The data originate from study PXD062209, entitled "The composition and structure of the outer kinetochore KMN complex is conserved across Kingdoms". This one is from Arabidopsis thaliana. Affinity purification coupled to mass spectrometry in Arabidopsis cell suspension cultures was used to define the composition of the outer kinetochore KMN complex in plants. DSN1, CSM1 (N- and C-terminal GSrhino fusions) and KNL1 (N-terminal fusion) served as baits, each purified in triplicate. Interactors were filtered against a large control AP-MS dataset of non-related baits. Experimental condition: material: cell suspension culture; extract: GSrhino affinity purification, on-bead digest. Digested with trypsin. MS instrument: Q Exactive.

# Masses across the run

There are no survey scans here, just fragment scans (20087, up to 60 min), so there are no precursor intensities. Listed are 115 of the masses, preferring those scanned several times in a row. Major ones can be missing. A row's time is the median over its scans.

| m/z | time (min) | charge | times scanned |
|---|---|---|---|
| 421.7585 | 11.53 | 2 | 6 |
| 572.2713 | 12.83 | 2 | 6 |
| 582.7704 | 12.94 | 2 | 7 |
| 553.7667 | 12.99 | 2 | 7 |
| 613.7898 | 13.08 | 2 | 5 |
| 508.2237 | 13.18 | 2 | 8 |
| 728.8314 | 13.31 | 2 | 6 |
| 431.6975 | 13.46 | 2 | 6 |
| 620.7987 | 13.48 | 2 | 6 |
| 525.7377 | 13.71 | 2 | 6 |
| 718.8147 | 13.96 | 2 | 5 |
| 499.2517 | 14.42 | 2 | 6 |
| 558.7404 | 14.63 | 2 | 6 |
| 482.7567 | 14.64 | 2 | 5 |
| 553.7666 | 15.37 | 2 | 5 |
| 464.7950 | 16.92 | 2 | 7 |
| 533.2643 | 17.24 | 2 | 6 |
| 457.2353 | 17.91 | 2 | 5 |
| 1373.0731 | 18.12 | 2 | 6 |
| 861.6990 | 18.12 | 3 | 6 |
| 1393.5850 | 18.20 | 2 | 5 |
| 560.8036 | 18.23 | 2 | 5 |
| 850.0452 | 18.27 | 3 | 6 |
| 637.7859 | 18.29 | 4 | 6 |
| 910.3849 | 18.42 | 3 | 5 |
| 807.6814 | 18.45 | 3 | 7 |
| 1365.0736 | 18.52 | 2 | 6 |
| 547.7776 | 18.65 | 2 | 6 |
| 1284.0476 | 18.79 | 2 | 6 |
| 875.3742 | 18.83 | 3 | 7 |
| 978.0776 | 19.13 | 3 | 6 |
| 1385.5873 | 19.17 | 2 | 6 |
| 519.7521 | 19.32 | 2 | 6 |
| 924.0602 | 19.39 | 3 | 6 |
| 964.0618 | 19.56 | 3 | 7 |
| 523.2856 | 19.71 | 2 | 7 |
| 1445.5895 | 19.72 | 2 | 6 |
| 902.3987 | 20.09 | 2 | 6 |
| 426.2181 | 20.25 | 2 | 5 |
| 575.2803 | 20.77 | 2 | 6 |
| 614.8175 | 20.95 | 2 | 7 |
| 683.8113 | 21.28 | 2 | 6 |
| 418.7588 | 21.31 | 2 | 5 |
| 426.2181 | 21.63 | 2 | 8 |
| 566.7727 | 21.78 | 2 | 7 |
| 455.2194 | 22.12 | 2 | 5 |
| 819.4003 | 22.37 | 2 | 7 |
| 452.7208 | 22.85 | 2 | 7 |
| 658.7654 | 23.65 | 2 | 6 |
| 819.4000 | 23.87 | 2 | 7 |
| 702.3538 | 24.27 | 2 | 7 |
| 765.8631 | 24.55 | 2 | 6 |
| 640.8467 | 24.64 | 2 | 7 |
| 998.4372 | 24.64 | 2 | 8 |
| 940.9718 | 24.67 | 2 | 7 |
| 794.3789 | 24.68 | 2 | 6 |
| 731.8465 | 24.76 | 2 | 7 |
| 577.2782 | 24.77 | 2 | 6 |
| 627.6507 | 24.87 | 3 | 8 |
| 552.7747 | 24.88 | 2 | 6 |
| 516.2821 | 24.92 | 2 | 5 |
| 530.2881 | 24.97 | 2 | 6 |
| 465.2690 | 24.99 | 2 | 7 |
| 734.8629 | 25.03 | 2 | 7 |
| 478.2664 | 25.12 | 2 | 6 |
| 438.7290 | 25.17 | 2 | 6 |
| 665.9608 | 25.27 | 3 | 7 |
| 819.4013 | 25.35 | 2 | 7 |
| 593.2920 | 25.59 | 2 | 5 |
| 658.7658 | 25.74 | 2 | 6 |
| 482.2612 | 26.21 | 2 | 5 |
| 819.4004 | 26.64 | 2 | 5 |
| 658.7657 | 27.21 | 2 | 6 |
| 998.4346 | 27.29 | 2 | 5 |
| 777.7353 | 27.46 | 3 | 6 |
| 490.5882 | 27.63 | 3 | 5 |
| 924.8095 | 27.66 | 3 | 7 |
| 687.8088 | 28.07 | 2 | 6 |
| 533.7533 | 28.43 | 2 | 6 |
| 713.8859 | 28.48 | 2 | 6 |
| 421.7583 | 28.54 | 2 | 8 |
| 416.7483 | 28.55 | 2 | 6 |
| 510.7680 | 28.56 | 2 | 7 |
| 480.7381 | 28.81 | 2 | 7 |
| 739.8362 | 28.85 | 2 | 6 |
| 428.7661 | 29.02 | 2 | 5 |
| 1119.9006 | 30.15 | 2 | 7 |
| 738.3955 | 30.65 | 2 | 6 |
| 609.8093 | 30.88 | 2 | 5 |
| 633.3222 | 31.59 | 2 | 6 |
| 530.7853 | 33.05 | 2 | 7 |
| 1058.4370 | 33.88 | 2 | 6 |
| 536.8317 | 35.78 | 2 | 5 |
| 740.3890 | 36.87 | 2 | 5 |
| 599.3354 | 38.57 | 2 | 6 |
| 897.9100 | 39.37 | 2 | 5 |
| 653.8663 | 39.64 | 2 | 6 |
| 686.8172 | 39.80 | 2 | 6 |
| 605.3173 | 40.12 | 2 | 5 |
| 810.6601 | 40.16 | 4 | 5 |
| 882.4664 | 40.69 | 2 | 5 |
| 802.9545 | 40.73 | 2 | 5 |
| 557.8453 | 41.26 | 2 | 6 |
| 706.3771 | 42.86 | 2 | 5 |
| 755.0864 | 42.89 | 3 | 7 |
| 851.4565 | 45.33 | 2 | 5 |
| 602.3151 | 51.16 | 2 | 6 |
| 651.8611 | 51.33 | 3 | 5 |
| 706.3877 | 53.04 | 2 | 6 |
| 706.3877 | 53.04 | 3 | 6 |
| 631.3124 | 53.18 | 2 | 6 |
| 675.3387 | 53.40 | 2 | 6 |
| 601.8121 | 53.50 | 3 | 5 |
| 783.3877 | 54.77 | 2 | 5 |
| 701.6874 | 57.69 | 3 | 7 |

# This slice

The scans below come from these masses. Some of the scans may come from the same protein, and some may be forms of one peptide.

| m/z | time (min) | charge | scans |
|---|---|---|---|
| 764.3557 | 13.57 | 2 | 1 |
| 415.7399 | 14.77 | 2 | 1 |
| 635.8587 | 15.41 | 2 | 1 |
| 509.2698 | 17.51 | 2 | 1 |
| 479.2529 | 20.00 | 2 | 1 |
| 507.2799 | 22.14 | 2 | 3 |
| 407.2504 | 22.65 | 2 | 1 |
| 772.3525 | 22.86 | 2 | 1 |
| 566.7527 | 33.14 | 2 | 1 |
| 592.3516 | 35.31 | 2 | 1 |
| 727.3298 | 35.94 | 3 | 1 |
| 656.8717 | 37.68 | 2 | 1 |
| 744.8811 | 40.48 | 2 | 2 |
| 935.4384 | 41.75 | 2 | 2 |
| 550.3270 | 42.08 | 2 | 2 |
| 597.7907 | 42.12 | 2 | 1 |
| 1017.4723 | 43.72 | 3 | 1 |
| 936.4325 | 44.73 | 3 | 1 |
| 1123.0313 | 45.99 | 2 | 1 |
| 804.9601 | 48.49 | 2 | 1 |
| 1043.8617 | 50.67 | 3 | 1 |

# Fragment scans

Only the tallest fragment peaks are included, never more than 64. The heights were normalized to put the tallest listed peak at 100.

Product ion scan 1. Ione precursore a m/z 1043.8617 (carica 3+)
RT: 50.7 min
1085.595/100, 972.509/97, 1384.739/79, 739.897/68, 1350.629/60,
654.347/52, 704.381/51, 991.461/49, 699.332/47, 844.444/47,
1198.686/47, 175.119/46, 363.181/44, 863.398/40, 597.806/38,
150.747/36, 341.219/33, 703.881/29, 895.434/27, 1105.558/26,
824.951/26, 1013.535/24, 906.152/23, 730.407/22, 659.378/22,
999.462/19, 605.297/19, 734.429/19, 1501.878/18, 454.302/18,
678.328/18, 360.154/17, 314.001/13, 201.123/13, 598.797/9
Call: VLQLDPDN[+0.9840]VEALVALGIM[+15.9949]DLQANDSIGMR with an M+2 precursor (confidence 60%); VLQLDPDNVEALVALGIM[+15.9949]DLQANDSIGMR with an M+3 precursor (confidence 25%)
The extra dalton could be deamidation or an isotope peak.
Labelled peaks for the leading candidate:
  991.461 y9
  175.119 y1
  363.181 y3
  863.398 y8
  341.219 b3
  454.302 b4
  678.328 y6
Likely co-fragmented peptide: AQQEEIGDGANLTISFAGELLQNAEELIR (3+, m/z 1043.86): b6 699.332, y6 730.407, y8 972.509, y9 1085.595, y10 1198.686, y12 1384.739

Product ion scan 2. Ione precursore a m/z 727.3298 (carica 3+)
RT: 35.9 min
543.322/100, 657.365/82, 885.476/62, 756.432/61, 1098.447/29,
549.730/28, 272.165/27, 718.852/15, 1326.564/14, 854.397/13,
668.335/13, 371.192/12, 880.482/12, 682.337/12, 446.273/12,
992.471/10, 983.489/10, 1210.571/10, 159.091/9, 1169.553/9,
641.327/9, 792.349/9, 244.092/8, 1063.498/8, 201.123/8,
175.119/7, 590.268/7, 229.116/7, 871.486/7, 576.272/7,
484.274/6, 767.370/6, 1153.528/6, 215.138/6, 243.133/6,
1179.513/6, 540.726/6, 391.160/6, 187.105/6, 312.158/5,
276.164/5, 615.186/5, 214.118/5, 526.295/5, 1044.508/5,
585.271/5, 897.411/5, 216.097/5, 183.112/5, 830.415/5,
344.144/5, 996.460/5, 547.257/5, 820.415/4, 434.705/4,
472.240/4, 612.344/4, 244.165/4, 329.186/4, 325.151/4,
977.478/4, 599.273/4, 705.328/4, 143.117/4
Call: unknown

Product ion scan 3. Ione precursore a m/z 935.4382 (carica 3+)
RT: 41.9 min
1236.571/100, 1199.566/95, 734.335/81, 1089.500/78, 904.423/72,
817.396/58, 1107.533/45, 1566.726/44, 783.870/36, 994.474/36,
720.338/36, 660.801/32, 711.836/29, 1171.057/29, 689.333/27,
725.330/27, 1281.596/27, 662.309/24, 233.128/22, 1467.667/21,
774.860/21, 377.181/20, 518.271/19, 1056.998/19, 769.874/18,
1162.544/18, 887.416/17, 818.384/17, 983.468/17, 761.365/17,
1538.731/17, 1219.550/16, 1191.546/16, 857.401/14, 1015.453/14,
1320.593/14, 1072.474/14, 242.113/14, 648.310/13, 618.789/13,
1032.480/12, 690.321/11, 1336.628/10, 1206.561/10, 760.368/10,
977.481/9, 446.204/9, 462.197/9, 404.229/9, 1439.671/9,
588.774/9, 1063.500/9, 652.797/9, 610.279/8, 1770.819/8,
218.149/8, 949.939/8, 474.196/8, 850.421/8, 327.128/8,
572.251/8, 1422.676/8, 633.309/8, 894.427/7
Call: unassigned

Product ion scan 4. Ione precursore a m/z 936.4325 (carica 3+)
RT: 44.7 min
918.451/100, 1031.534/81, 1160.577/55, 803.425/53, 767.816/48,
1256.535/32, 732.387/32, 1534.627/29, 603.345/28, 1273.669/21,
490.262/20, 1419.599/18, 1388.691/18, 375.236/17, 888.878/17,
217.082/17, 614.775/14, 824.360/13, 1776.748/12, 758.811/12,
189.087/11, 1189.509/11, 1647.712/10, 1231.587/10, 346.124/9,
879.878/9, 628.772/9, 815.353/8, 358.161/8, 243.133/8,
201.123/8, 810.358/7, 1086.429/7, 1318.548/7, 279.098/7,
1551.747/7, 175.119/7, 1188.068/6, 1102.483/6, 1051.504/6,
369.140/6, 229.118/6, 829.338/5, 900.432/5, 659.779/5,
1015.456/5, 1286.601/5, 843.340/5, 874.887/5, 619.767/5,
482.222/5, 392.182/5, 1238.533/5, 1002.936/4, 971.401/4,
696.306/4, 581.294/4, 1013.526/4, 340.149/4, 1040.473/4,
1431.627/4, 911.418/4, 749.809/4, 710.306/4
Call: SEESSSVHQDGLYDLELDAELDSLR (confidence 99%)
Labelled peaks:
  918.451 y8
  1031.534 y9
  1160.577 y10
  803.425 y7
  767.816 b14^2+
  1256.535 b12
  732.387 y6
  1534.627 b14
  603.345 y5
  1273.669 y11
  490.262 y4
  1419.599 b13
  1388.691 y12
  375.236 y3
  888.878 b16^2+
  217.082 b2
  824.360 b15^2+
  1776.748 b16
  758.811 b14-18^2+
  189.087 a2
  1647.712 b15
  1231.587 y22^2+
  346.124 b3
  879.878 b16-18^2+
  628.772 b12^2+
  815.353 b15-18^2+
  358.161 internal DLE
  243.133 internal LE
  201.123 internal SL
  1086.429 b10
  279.098 internal YD
  1551.747 y13
  175.119 y1
  1188.068 y21^2+
  1051.504 y18^2+
  229.118 internal DL
  843.340 b8
  619.767 b12-18^2+
  392.182 internal LYD
  1238.533 b12-18
  1002.936 b18^2+
  971.401 b9
  1013.526 y9-18
  340.149 internal DLE-18
  710.306 b13^2+

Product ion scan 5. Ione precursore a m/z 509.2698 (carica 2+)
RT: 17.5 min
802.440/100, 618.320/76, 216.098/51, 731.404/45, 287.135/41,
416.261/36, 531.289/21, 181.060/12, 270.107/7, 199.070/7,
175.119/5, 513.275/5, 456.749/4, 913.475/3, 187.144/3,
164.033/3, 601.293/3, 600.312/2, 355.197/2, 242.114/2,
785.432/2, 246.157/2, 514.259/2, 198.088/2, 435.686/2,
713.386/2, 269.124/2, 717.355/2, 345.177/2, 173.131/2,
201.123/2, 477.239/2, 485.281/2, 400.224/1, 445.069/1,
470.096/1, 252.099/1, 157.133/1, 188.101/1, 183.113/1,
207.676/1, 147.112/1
Call: SQALSN[+0.9840]GIAR (confidence 99%)
Labelled peaks:
  802.440 y8
  618.320 y6
  216.098 b2
  731.404 y7
  287.135 b3
  416.261 y4
  531.289 y5
  270.107 b3-17
  199.070 b2-17
  175.119 y1
  456.749 y9-18^2+
  913.475 y9-17
  601.293 y6-17
  600.312 y6-18
  246.157 y2
  514.259 y5-17
  198.088 b2-18
  269.124 b3-18
  201.123 internal LS
  188.101 a2
  183.113 internal LS-18

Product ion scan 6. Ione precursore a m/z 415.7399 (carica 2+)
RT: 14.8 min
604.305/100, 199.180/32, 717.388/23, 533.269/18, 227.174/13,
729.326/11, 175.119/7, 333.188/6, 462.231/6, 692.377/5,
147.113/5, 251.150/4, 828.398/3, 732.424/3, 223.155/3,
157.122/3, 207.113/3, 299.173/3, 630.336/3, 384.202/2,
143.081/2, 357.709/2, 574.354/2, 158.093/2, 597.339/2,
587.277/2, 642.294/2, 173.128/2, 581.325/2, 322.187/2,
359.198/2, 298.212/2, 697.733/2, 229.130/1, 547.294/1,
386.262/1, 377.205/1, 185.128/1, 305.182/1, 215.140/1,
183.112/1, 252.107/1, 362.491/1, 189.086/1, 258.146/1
Call: ILAAESAR (confidence 99%)
Labelled peaks:
  604.305 y6
  199.180 a2
  717.388 y7
  533.269 y5
  227.174 b2
  175.119 y1
  333.188 y3
  462.231 y4
  143.081 internal AA
  158.093 y1-17
  587.277 y6-17
  359.198 y7^2+
  298.212 b3
  229.130 y2-17
  185.128 internal LA

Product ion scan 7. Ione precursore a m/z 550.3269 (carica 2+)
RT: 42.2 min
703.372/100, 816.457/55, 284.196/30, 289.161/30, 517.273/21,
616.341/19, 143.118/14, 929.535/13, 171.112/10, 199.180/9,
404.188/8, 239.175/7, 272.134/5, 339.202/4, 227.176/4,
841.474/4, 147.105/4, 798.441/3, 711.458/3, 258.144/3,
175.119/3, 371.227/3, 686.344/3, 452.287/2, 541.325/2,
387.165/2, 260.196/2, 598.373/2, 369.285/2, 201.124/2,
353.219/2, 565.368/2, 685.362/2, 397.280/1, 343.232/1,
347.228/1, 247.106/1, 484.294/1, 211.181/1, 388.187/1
Call: GLLLSVIDNR (confidence 99%)
Labelled peaks:
  703.372 y6
  816.457 y7
  284.196 b3
  289.161 y2
  517.273 y4
  616.341 y5
  143.118 a2
  929.535 y8
  171.112 b2
  199.180 internal LL-28
  404.188 y3
  272.134 y2-17
  227.176 internal LL
  798.441 y7-18
  175.119 y1
  686.344 y6-17
  541.325 parent-18^2+
  387.165 y3-17
  369.285 a4
  201.124 internal LS
  565.368 b6-18
  685.362 y6-18
  397.280 b4

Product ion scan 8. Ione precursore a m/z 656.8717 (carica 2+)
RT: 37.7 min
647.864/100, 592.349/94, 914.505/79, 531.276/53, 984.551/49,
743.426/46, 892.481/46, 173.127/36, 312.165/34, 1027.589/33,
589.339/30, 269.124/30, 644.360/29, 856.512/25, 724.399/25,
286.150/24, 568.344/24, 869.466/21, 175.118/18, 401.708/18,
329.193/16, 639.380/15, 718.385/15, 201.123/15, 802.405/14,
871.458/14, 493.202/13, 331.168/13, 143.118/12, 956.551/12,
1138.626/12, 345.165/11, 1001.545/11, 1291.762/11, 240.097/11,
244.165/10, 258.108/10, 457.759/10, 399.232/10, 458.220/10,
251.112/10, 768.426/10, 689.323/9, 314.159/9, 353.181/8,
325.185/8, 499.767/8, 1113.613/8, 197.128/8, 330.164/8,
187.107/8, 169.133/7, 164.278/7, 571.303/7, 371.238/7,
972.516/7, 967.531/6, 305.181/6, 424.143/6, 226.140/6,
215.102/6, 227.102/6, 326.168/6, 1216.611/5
Call: ERIPVEFLPGR (confidence 99%)
Labelled peaks:
  647.864 parent-18^2+
  592.349 y10^2+
  914.505 y8
  984.551 b8
  312.165 y3-17
  1027.589 y9
  589.339 y5
  269.124 b2-17
  724.399 b6
  286.150 b2
  175.118 y1
  329.193 y3
  718.385 y6
  871.458 b7
  956.551 a8
  1138.626 b10
  457.759 y8^2+
  399.232 b3
  197.128 internal PV
  169.133 internal PV-28
  371.238 a3
  967.531 b8-17
  326.168 internal PVE

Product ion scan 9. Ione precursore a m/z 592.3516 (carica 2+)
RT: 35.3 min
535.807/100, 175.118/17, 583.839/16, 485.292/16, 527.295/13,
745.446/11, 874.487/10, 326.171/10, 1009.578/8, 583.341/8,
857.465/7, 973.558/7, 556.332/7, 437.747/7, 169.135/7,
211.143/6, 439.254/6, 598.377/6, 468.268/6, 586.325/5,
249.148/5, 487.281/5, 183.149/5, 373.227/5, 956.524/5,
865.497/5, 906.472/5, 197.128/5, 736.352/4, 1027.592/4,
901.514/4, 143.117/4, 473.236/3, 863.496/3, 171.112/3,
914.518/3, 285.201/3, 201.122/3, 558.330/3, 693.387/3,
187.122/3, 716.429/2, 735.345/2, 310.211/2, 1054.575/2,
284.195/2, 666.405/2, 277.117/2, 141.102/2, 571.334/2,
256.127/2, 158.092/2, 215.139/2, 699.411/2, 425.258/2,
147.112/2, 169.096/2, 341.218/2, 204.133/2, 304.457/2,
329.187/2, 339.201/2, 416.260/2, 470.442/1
Call: IPVEFLPGRR (confidence 99%)
Labelled peaks:
  535.807 y9^2+
  175.118 y1
  583.839 parent-17^2+
  485.292 y4
  527.295 y9-17^2+
  745.446 y6
  874.487 y7
  326.171 internal PVE
  1009.578 b9
  583.341 parent-18^2+
  857.465 y7-17
  973.558 y8
  437.747 y7^2+
  169.135 internal PV-28
  211.143 b2
  439.254 b4
  598.377 y5
  468.268 y4-17
  586.325 b5
  487.281 y8^2+
  183.149 a2
  373.227 y6^2+
  956.524 y8-17
  197.128 internal PV
  473.236 internal PVEF
  558.330 a5
  310.211 b3
  277.117 internal EF
  158.092 y1-17
  699.411 b6

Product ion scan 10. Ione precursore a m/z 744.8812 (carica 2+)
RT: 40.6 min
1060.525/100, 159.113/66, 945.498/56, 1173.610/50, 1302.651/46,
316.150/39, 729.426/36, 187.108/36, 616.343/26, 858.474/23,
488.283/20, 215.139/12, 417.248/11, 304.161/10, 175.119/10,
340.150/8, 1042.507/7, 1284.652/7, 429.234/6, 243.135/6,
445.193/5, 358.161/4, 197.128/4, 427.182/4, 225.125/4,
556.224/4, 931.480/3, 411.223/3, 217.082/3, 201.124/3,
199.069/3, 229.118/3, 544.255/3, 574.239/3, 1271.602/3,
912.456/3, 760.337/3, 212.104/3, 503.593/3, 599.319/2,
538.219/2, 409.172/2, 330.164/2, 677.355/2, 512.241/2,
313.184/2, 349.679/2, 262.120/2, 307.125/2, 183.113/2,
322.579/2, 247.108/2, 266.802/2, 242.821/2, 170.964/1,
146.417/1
Call: SVELDSELQALER (confidence 99%)
Labelled peaks:
  1060.525 y9
  159.113 a2
  945.498 y8
  1173.610 y10
  1302.651 y11
  316.150 b3
  729.426 y6
  187.108 b2
  616.343 y5
  858.474 y7
  488.283 y4
  215.139 internal EL-28
  417.248 y3
  304.161 y2
  175.119 y1
  340.150 internal ELD-18
  1042.507 y9-18
  1284.652 y11-18
  429.234 b4
  243.135 internal EL
  445.193 internal ELDS
  358.161 internal ELD
  225.125 internal EL-18
  411.223 b4-18
  217.082 internal SE
  201.124 internal VE-28
  199.069 internal SE-18
  229.118 internal VE
  544.255 b5
  760.337 b7
  599.319 y5-17
  330.164 internal SEL

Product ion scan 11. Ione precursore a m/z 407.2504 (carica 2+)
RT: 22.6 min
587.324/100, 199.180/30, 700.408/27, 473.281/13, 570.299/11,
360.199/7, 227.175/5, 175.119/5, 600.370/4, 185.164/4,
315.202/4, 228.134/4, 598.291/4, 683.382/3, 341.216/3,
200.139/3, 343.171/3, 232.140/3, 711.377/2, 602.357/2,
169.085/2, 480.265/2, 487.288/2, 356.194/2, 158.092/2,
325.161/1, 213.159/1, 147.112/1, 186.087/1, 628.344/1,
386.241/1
Call: IINLQGR (confidence 98%)
Labelled peaks:
  587.324 y5
  199.180 a2
  700.408 y6
  473.281 y4
  570.299 y5-17
  360.199 y3
  227.175 b2
  175.119 y1
  228.134 internal IN
  683.382 y6-17
  341.216 b3
  200.139 internal IN-28
  343.171 y3-17
  232.140 y2
  356.194 internal NLQ
  158.092 y1-17
  186.087 internal QG

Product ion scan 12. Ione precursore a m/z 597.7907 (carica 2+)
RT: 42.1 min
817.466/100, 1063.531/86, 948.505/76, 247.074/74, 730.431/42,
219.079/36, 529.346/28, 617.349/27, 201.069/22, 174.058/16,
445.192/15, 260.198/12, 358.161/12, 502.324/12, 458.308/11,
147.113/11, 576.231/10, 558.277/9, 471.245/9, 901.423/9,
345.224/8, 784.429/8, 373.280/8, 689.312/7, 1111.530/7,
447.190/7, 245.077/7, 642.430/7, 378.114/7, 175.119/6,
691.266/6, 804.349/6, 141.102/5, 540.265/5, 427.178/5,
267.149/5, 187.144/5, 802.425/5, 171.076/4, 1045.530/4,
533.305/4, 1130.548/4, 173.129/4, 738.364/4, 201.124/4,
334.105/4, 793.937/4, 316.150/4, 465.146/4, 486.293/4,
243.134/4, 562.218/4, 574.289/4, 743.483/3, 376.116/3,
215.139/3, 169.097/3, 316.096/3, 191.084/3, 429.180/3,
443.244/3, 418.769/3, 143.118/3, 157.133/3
Call: MDMSLDEIIK (confidence 99%)
Labelled peaks:
  817.466 y7
  1063.531 y9
  948.505 y8
  247.074 b2
  730.431 y6
  219.079 a2
  617.349 y5
  445.192 internal SLDE
  260.198 y2
  358.161 internal LDE
  502.324 y4
  147.113 y1
  471.245 internal LDEI
  373.280 y3
  447.190 internal DMSL
  245.077 internal DE
  378.114 b3
  1045.530 y9-18
  173.129 internal SL-28
  201.124 internal SL
  334.105 internal DMS
  316.150 internal SLD
  465.146 b4
  243.134 internal EI
  215.139 internal EI-28
  316.096 internal DMS-18

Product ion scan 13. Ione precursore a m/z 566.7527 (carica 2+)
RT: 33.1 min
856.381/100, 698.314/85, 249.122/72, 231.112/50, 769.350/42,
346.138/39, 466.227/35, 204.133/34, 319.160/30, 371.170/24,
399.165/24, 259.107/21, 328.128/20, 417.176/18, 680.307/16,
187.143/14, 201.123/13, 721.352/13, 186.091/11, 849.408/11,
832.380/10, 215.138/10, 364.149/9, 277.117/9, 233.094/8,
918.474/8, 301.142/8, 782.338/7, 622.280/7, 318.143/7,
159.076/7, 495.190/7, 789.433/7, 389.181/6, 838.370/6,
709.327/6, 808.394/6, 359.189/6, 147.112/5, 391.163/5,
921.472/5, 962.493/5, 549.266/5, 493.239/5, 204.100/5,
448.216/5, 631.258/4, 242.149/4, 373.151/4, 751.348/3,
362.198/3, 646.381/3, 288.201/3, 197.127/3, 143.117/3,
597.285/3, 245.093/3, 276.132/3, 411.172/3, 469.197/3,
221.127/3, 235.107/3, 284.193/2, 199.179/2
Call: EFSAMTFDGK (confidence 99%)
Labelled peaks:
  856.381 y8
  698.314 y6
  249.122 a2
  769.350 y7
  346.138 b3-18
  466.227 y4
  204.133 y2
  319.160 y3
  259.107 b2-18
  417.176 b4-18
  680.307 y6-18
  364.149 b3
  277.117 b2
  233.094 internal MT
  159.076 internal SA
  495.190 internal MTFD
  838.370 y8-18
  147.112 y1
  391.163 internal SAMT
  549.266 y5-18
  448.216 y4-18
  235.107 internal FS

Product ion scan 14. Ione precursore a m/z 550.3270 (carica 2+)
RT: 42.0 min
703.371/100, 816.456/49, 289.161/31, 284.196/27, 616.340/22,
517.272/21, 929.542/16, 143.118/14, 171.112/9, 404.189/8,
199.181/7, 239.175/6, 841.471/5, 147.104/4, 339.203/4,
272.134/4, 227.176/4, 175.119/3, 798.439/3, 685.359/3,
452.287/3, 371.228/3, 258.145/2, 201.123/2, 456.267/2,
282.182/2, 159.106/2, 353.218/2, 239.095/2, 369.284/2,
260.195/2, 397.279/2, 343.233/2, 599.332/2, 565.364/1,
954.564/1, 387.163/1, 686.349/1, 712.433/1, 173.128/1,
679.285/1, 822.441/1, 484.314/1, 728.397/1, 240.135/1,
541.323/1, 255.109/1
The same precursor as scan 7 and at about the same time. Shared peaks include that scan's y1, y2, y3, y4, y5, y6, y7 and y8.
Call: GLLLSVIDNR (confidence 99%)
Labelled peaks:
  703.371 y6
  816.456 y7
  289.161 y2
  284.196 b3
  616.340 y5
  517.272 y4
  929.542 y8
  143.118 a2
  171.112 b2
  404.189 y3
  199.181 internal LL-28
  272.134 y2-17
  227.176 internal LL
  175.119 y1
  798.439 y7-18
  685.359 y6-18
  201.123 internal LS
  456.267 y8-18^2+
  369.284 a4
  397.279 b4
  565.364 b6-18
  387.163 y3-17
  686.349 y6-17
  173.128 internal LS-28
  484.314 b5
  541.323 parent-18^2+

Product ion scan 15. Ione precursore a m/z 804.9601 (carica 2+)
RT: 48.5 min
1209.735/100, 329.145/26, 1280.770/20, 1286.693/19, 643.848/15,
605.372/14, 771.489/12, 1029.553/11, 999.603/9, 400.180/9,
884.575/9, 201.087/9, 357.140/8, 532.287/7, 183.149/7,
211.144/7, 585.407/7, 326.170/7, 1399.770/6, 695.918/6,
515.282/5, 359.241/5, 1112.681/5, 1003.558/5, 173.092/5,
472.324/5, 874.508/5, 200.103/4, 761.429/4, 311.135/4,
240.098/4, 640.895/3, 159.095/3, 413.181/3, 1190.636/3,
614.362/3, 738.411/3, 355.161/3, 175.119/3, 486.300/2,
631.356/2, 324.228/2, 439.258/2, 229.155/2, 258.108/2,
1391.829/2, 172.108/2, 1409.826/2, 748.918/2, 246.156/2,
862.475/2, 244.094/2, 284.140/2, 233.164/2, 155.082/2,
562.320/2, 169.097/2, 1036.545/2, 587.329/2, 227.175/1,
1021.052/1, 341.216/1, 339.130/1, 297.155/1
Call: AEQAPLDLWLIIAR (confidence 99%)
Labelled peaks:
  1209.735 y10
  329.145 b3
  1280.770 y11
  605.372 y10^2+
  771.489 y6
  999.603 y8
  400.180 b4
  884.575 y7
  201.087 b2
  183.149 internal PL-28
  211.144 internal PL
  585.407 y5
  326.170 internal PLD
  695.918 y12-18^2+
  359.241 y3
  1112.681 y9
  173.092 a2
  472.324 y4
  200.103 internal QA
  311.135 b3-18
  240.098 internal EQ-18
  640.895 y11^2+
  175.119 y1
  439.258 internal PLDL
  258.108 internal EQ
  172.108 internal QA-28
  246.156 y2
  169.097 internal AP
  227.175 internal LI
  297.155 internal QAP

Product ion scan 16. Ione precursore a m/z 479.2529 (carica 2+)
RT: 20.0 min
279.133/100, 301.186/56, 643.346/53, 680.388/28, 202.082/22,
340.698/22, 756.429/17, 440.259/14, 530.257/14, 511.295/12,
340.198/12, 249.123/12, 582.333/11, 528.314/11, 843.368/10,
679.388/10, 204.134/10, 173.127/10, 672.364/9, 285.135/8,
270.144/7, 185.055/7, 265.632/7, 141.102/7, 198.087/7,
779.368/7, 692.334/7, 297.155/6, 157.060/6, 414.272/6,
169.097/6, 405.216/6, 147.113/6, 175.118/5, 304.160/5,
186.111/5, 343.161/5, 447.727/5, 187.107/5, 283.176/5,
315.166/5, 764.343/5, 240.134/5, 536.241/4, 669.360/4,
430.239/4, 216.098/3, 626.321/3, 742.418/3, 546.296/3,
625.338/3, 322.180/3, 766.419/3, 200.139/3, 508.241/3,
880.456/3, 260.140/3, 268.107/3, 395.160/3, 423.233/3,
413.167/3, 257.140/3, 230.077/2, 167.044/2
Call: SNLDNLPGK (confidence 99%)
Labelled peaks:
  301.186 y3
  643.346 y6
  202.082 b2
  756.429 y7
  511.295 y5-17
  528.314 y5
  204.134 y2
  185.055 b2-17
  297.155 b3-18
  414.272 y4
  147.113 y1
  343.161 internal NLD
  187.107 y2-17
  283.176 y3-18
  315.166 b3
  626.321 y6-17
  625.338 y6-18
  322.180 y6^2+
  413.167 b4-17

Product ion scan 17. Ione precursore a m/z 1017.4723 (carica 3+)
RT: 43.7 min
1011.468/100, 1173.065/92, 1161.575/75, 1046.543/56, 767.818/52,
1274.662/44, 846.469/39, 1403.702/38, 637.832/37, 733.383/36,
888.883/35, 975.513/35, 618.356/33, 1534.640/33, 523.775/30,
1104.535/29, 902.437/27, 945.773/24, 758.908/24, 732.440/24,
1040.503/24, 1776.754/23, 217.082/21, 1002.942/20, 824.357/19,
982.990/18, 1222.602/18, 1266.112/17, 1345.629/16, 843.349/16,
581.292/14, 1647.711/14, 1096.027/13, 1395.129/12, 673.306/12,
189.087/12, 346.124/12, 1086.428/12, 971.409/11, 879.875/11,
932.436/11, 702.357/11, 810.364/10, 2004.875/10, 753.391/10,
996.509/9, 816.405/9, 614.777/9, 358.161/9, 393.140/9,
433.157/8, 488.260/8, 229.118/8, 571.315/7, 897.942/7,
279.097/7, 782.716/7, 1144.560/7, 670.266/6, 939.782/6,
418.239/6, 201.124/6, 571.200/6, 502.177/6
Compared with scan 4, the neutral mass is about 243.12 Da heavier. Recurring here: scan 4's b10, b14, b14^2+, b15, b15^2+, b16, b16^2+ and b18^2+. Moved by the same mass: scan 4's y1 to 418.239 (y3 here), y3 to 618.356 (y5 here), y4 to 733.383 (y6 here), y5 to 846.469 (y7 here), y6 to 975.513 (y8 here).
Call: SEESSSVHQDGLYDLELDAELDSLRDK (confidence 99%)
Labelled peaks:
  1011.468 parent-18^3+
  1173.065 y20^2+
  1161.575 y10
  1046.543 y9
  767.818 b14^2+
  1274.662 y11
  846.469 y7
  1403.702 y12
  637.832 y11^2+
  733.383 y6
  888.883 b16^2+
  975.513 y8
  618.356 y5
  1534.640 b14
  523.775 y9^2+
  1104.535 y19^2+
  902.437 y24^3+
  758.908 y13^2+
  1040.503 y18^2+
  1776.754 b16
  217.082 b2
  1002.942 b18^2+
  824.357 b15^2+
  982.990 y17^2+
  1222.602 y21^2+
  1266.112 y22^2+
  843.349 b8
  581.292 y10^2+
  1647.711 b15
  1096.027 y19-17^2+
  1395.129 b25^2+
  189.087 a2
  346.124 b3
  1086.428 b10
  971.409 b9
  879.875 b16-18^2+
  702.357 y12^2+
  2004.875 b18
  816.405 y14^2+
  358.161 internal DLE
  433.157 b4
  488.260 y8^2+
  229.118 internal DL
  897.942 y15^2+
  279.097 internal YD
  1144.560 y10-17
  418.239 y3
  201.124 internal SL
  502.177 b5-18

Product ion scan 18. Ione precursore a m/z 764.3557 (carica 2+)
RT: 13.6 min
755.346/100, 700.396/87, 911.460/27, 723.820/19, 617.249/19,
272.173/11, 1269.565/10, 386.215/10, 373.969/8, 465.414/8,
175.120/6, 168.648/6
Call: ERESDEPVAENPR (confidence 90%)
Labelled peaks:
  755.346 parent-18^2+
  911.460 y8
  617.249 b5
  272.173 y2
  386.215 y3
  175.120 y1

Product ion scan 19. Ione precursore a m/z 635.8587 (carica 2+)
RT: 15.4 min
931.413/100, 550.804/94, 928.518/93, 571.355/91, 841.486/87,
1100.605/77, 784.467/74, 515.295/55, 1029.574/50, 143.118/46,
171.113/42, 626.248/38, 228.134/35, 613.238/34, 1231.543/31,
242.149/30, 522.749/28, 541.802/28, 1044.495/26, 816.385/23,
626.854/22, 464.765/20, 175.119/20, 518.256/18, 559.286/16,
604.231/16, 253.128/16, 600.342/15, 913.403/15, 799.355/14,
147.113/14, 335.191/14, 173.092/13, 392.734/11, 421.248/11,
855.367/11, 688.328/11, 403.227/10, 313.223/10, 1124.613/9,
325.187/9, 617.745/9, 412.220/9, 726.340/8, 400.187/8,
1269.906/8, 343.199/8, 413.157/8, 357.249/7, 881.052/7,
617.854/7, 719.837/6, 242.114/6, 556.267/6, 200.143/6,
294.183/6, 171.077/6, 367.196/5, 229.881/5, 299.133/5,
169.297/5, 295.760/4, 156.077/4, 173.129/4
Call: AVATSGPSSRPLK (confidence 99%)
Labelled peaks:
  550.804 y11^2+
  928.518 y9
  841.486 y8
  1100.605 y11
  784.467 y7
  515.295 y10^2+
  1029.574 y10
  143.118 a2
  171.113 b2
  242.149 b3
  541.802 y11-18^2+
  626.854 parent-18^2+
  464.765 y9^2+
  600.342 y12^2+
  147.113 y1
  173.092 internal AT
  392.734 y7^2+
  421.248 y8^2+
  1124.613 b12
  325.187 b4-18
  412.220 b5-18
  343.199 b4
  357.249 y3
  242.114 internal SGP

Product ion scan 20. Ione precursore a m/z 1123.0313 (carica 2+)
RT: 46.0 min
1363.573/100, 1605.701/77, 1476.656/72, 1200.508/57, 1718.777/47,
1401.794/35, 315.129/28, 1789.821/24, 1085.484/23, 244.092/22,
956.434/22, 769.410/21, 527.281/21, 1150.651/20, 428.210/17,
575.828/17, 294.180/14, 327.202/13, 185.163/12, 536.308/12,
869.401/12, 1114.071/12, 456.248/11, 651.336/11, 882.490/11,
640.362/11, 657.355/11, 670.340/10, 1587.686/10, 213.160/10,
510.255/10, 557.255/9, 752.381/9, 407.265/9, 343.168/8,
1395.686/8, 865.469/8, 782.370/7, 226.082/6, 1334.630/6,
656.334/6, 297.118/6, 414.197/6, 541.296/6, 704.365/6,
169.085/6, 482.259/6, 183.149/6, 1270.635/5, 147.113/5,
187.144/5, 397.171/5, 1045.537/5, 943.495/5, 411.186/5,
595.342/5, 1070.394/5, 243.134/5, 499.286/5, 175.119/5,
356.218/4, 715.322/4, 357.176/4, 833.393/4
Call: LVNEALELYDESSMDEIFK (confidence 99%)
Labelled peaks:
  1363.573 y11
  1605.701 y13
  1476.656 y12
  1200.508 y10
  1718.777 y14
  315.129 internal NEA
  1789.821 y15
  1085.484 y9
  244.092 internal NE
  956.434 y8
  769.410 b7
  527.281 b5
  428.210 internal NEAL
  294.180 y2
  327.202 b3
  185.163 a2
  536.308 y4
  869.401 y7
  456.248 b4
  651.336 y5
  882.490 b8
  640.362 b6
  1587.686 y13-18
  213.160 b2
  510.255 b5-17
  752.381 b7-17
  407.265 y3
  865.469 b8-17
  782.370 y6
  226.082 internal NE-18
  297.118 internal NEA-18
  414.197 internal VNEA
  147.113 y1
  243.134 internal LE
  499.286 a5
  356.218 internal LEL

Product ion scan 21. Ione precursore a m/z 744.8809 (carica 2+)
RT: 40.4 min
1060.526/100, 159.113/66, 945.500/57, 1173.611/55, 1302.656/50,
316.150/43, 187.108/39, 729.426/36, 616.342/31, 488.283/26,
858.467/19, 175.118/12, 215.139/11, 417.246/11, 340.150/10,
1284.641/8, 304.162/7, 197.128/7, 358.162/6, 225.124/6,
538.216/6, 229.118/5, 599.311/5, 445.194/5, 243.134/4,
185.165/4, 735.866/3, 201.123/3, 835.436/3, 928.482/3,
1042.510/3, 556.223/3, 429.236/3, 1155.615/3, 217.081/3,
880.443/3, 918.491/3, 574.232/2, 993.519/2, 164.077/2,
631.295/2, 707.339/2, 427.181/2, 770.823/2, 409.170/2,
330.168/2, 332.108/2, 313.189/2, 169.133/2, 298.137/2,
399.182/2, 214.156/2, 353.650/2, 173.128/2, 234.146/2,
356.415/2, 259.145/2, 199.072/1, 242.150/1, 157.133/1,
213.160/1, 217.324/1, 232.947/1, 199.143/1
The same precursor as scan 10 and at about the same time. Shared peaks include that scan's y4, y5, y6, y7, y8, y9, y10 and y11.
Call: SVELDSELQALER (confidence 99%)
Labelled peaks:
  1060.526 y9
  159.113 a2
  945.500 y8
  1173.611 y10
  1302.656 y11
  316.150 b3
  187.108 b2
  729.426 y6
  616.342 y5
  488.283 y4
  858.467 y7
  175.118 y1
  215.139 internal EL-28
  417.246 y3
  340.150 internal ELD-18
  1284.641 y11-18
  304.162 y2
  358.162 internal ELD
  225.124 internal EL-18
  229.118 internal VE
  599.311 y5-17
  445.194 internal ELDS
  243.134 internal EL
  201.123 internal VE-28
  928.482 y8-17
  1042.510 y9-18
  429.236 b4
  217.081 internal SE
  631.295 b6
  330.168 internal SEL
  332.108 internal DSE
  313.189 internal LQA
  298.137 b3-18
  214.156 internal LQ-28
  199.072 internal SE-18
  242.150 internal LQ

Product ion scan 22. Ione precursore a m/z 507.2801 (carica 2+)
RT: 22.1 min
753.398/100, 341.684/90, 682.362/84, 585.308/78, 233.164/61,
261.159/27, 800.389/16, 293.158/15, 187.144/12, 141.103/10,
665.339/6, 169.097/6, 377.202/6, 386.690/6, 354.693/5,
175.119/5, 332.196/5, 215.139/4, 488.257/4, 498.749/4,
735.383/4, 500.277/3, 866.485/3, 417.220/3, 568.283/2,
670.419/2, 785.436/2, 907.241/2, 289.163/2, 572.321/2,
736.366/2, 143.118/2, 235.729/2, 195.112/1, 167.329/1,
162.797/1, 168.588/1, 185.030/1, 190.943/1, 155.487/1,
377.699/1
Call: FIAPPAQNR (confidence 99%)
Labelled peaks:
  753.398 y7
  341.684 y6^2+
  682.362 y6
  585.308 y5
  233.164 a2
  261.159 b2
  293.158 y5^2+
  141.103 internal AP-28
  665.339 y6-17
  169.097 internal AP
  377.202 y7^2+
  175.119 y1
  332.196 b3
  488.257 y4
  866.485 y8
  417.220 y3
  568.283 y5-17
  289.163 y2
  736.366 y7-17
  195.112 internal PP

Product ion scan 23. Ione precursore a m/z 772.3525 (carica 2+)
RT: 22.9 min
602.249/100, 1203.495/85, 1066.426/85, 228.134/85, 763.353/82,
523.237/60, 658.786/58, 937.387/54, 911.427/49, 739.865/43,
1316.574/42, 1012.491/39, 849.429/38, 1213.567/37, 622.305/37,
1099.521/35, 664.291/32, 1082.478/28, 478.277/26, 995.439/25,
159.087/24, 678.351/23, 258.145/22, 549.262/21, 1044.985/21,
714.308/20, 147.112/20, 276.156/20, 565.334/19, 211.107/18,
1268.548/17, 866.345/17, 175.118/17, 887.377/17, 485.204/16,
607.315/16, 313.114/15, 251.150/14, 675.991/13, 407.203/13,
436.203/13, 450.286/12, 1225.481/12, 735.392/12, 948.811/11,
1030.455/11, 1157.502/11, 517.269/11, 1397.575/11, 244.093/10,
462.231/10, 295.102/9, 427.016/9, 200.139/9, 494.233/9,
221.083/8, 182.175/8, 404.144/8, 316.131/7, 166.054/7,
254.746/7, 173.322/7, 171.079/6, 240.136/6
Call: VQIHEASDDSWEK (confidence 99%)
Labelled peaks:
  602.249 y10^2+
  1203.495 y10
  1066.426 y9
  228.134 b2
  763.353 parent-18^2+
  658.786 y11^2+
  937.387 y8
  1316.574 y11
  664.291 y5
  1082.478 b10
  478.277 b4
  995.439 b9
  678.351 b6
  258.145 y2-18
  549.262 y4
  714.308 y12-17^2+
  147.112 y1
  276.156 y2
  211.107 b2-17
  1268.548 b11
  866.345 y7
  607.315 b5
  251.150 internal IH
  1397.575 b12
  462.231 y3
  200.139 a2

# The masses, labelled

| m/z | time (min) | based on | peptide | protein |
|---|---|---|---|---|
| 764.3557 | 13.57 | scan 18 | ERESDEPVAENPR | Low temperature viability protein (A0A5S9XJE9) |
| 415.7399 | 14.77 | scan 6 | ILAAESAR | Low temperature viability protein (A0A5S9XJE9) |
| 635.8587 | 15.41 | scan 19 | AVATSGPSSRPLK | Low temperature viability protein (A0A5S9XJE9) |
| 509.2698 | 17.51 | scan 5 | SQALSN[+0.9840]GIAR | MIS12 |
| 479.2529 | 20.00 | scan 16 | SNLDNLPGK | Low temperature viability protein (A0A5S9XJE9) |
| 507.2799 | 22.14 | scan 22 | FIAPPAQNR | Ribosome maturation factor (A0A384LC44) |
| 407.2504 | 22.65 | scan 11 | IINLQGR | Low temperature viability protein (A0A5S9XJE9) |
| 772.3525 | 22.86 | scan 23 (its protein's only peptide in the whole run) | VQIHEASDDSWEK | hypothetical protein (A0A7G2EWN5) (rests on one peptide) |
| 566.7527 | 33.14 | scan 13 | EFSAMTFDGK | MIS12 |
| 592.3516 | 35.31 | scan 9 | IPVEFLPGRR | Low temperature viability protein (A0A5S9XJE9) |
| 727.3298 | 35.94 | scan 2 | unknown | - |
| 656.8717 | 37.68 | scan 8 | ERIPVEFLPGR | Low temperature viability protein (A0A5S9XJE9) |
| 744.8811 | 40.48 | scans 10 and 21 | SVELDSELQALER | MIS12 |
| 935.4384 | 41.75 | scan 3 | unknown | - |
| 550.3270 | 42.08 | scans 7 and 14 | GLLLSVIDNR | MIS12 |
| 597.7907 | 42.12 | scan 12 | MDMSLDEIIK | Ribosome maturation factor (A0A384LC44) |
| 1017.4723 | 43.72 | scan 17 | SEESSSVHQDGLYDLELDAELDSLRDK | MIS12 |
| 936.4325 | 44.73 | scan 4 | SEESSSVHQDGLYDLELDAELDSLR | MIS12 |
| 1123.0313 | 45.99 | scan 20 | LVNEALELYDESSMDEIFK | MIS12 |
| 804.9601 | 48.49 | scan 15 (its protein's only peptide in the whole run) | AEQAPLDLWLIIAR | VIP6 (rests on one peptide) |
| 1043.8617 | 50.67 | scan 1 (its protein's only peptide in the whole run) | VLQLDPDN[+0.9840]VEALVALGIM[+15.9949]DLQANDSIGMR with an M+2 precursor (uncertain) | VIP6 (rests on one peptide) |

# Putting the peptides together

- Scans 1 and 15: 2 peptides of Protein CTR9 homolog (VIP6, B5X0I6). These scans cover residues 35-48 and 223-251 of its 1091 residues.
- Scans 4, 5, 7, 10, 13, 14, 17, 20 and 21: 7 peptides of Protein MIS12 homolog (MIS12, Q2V0Z5). These scans cover residues 57-66, 69-78, 102-128, 136-148, 159-177 and 215-224 of its 238 residues.
- Scans 6, 8, 9, 11, 16, 18 and 19: 7 peptides of Low temperature viability protein (C24_LOCUS15236, A0A5S9XJE9). These scans cover residues 233-245, 377-393, 411-429 and 493-505 of its 505 residues.
- Scans 12 and 22: 2 peptides of Ribosome maturation factor (At4g10970, A0A384LC44). These scans cover residues 19-28 and 122-130 of its 217 residues.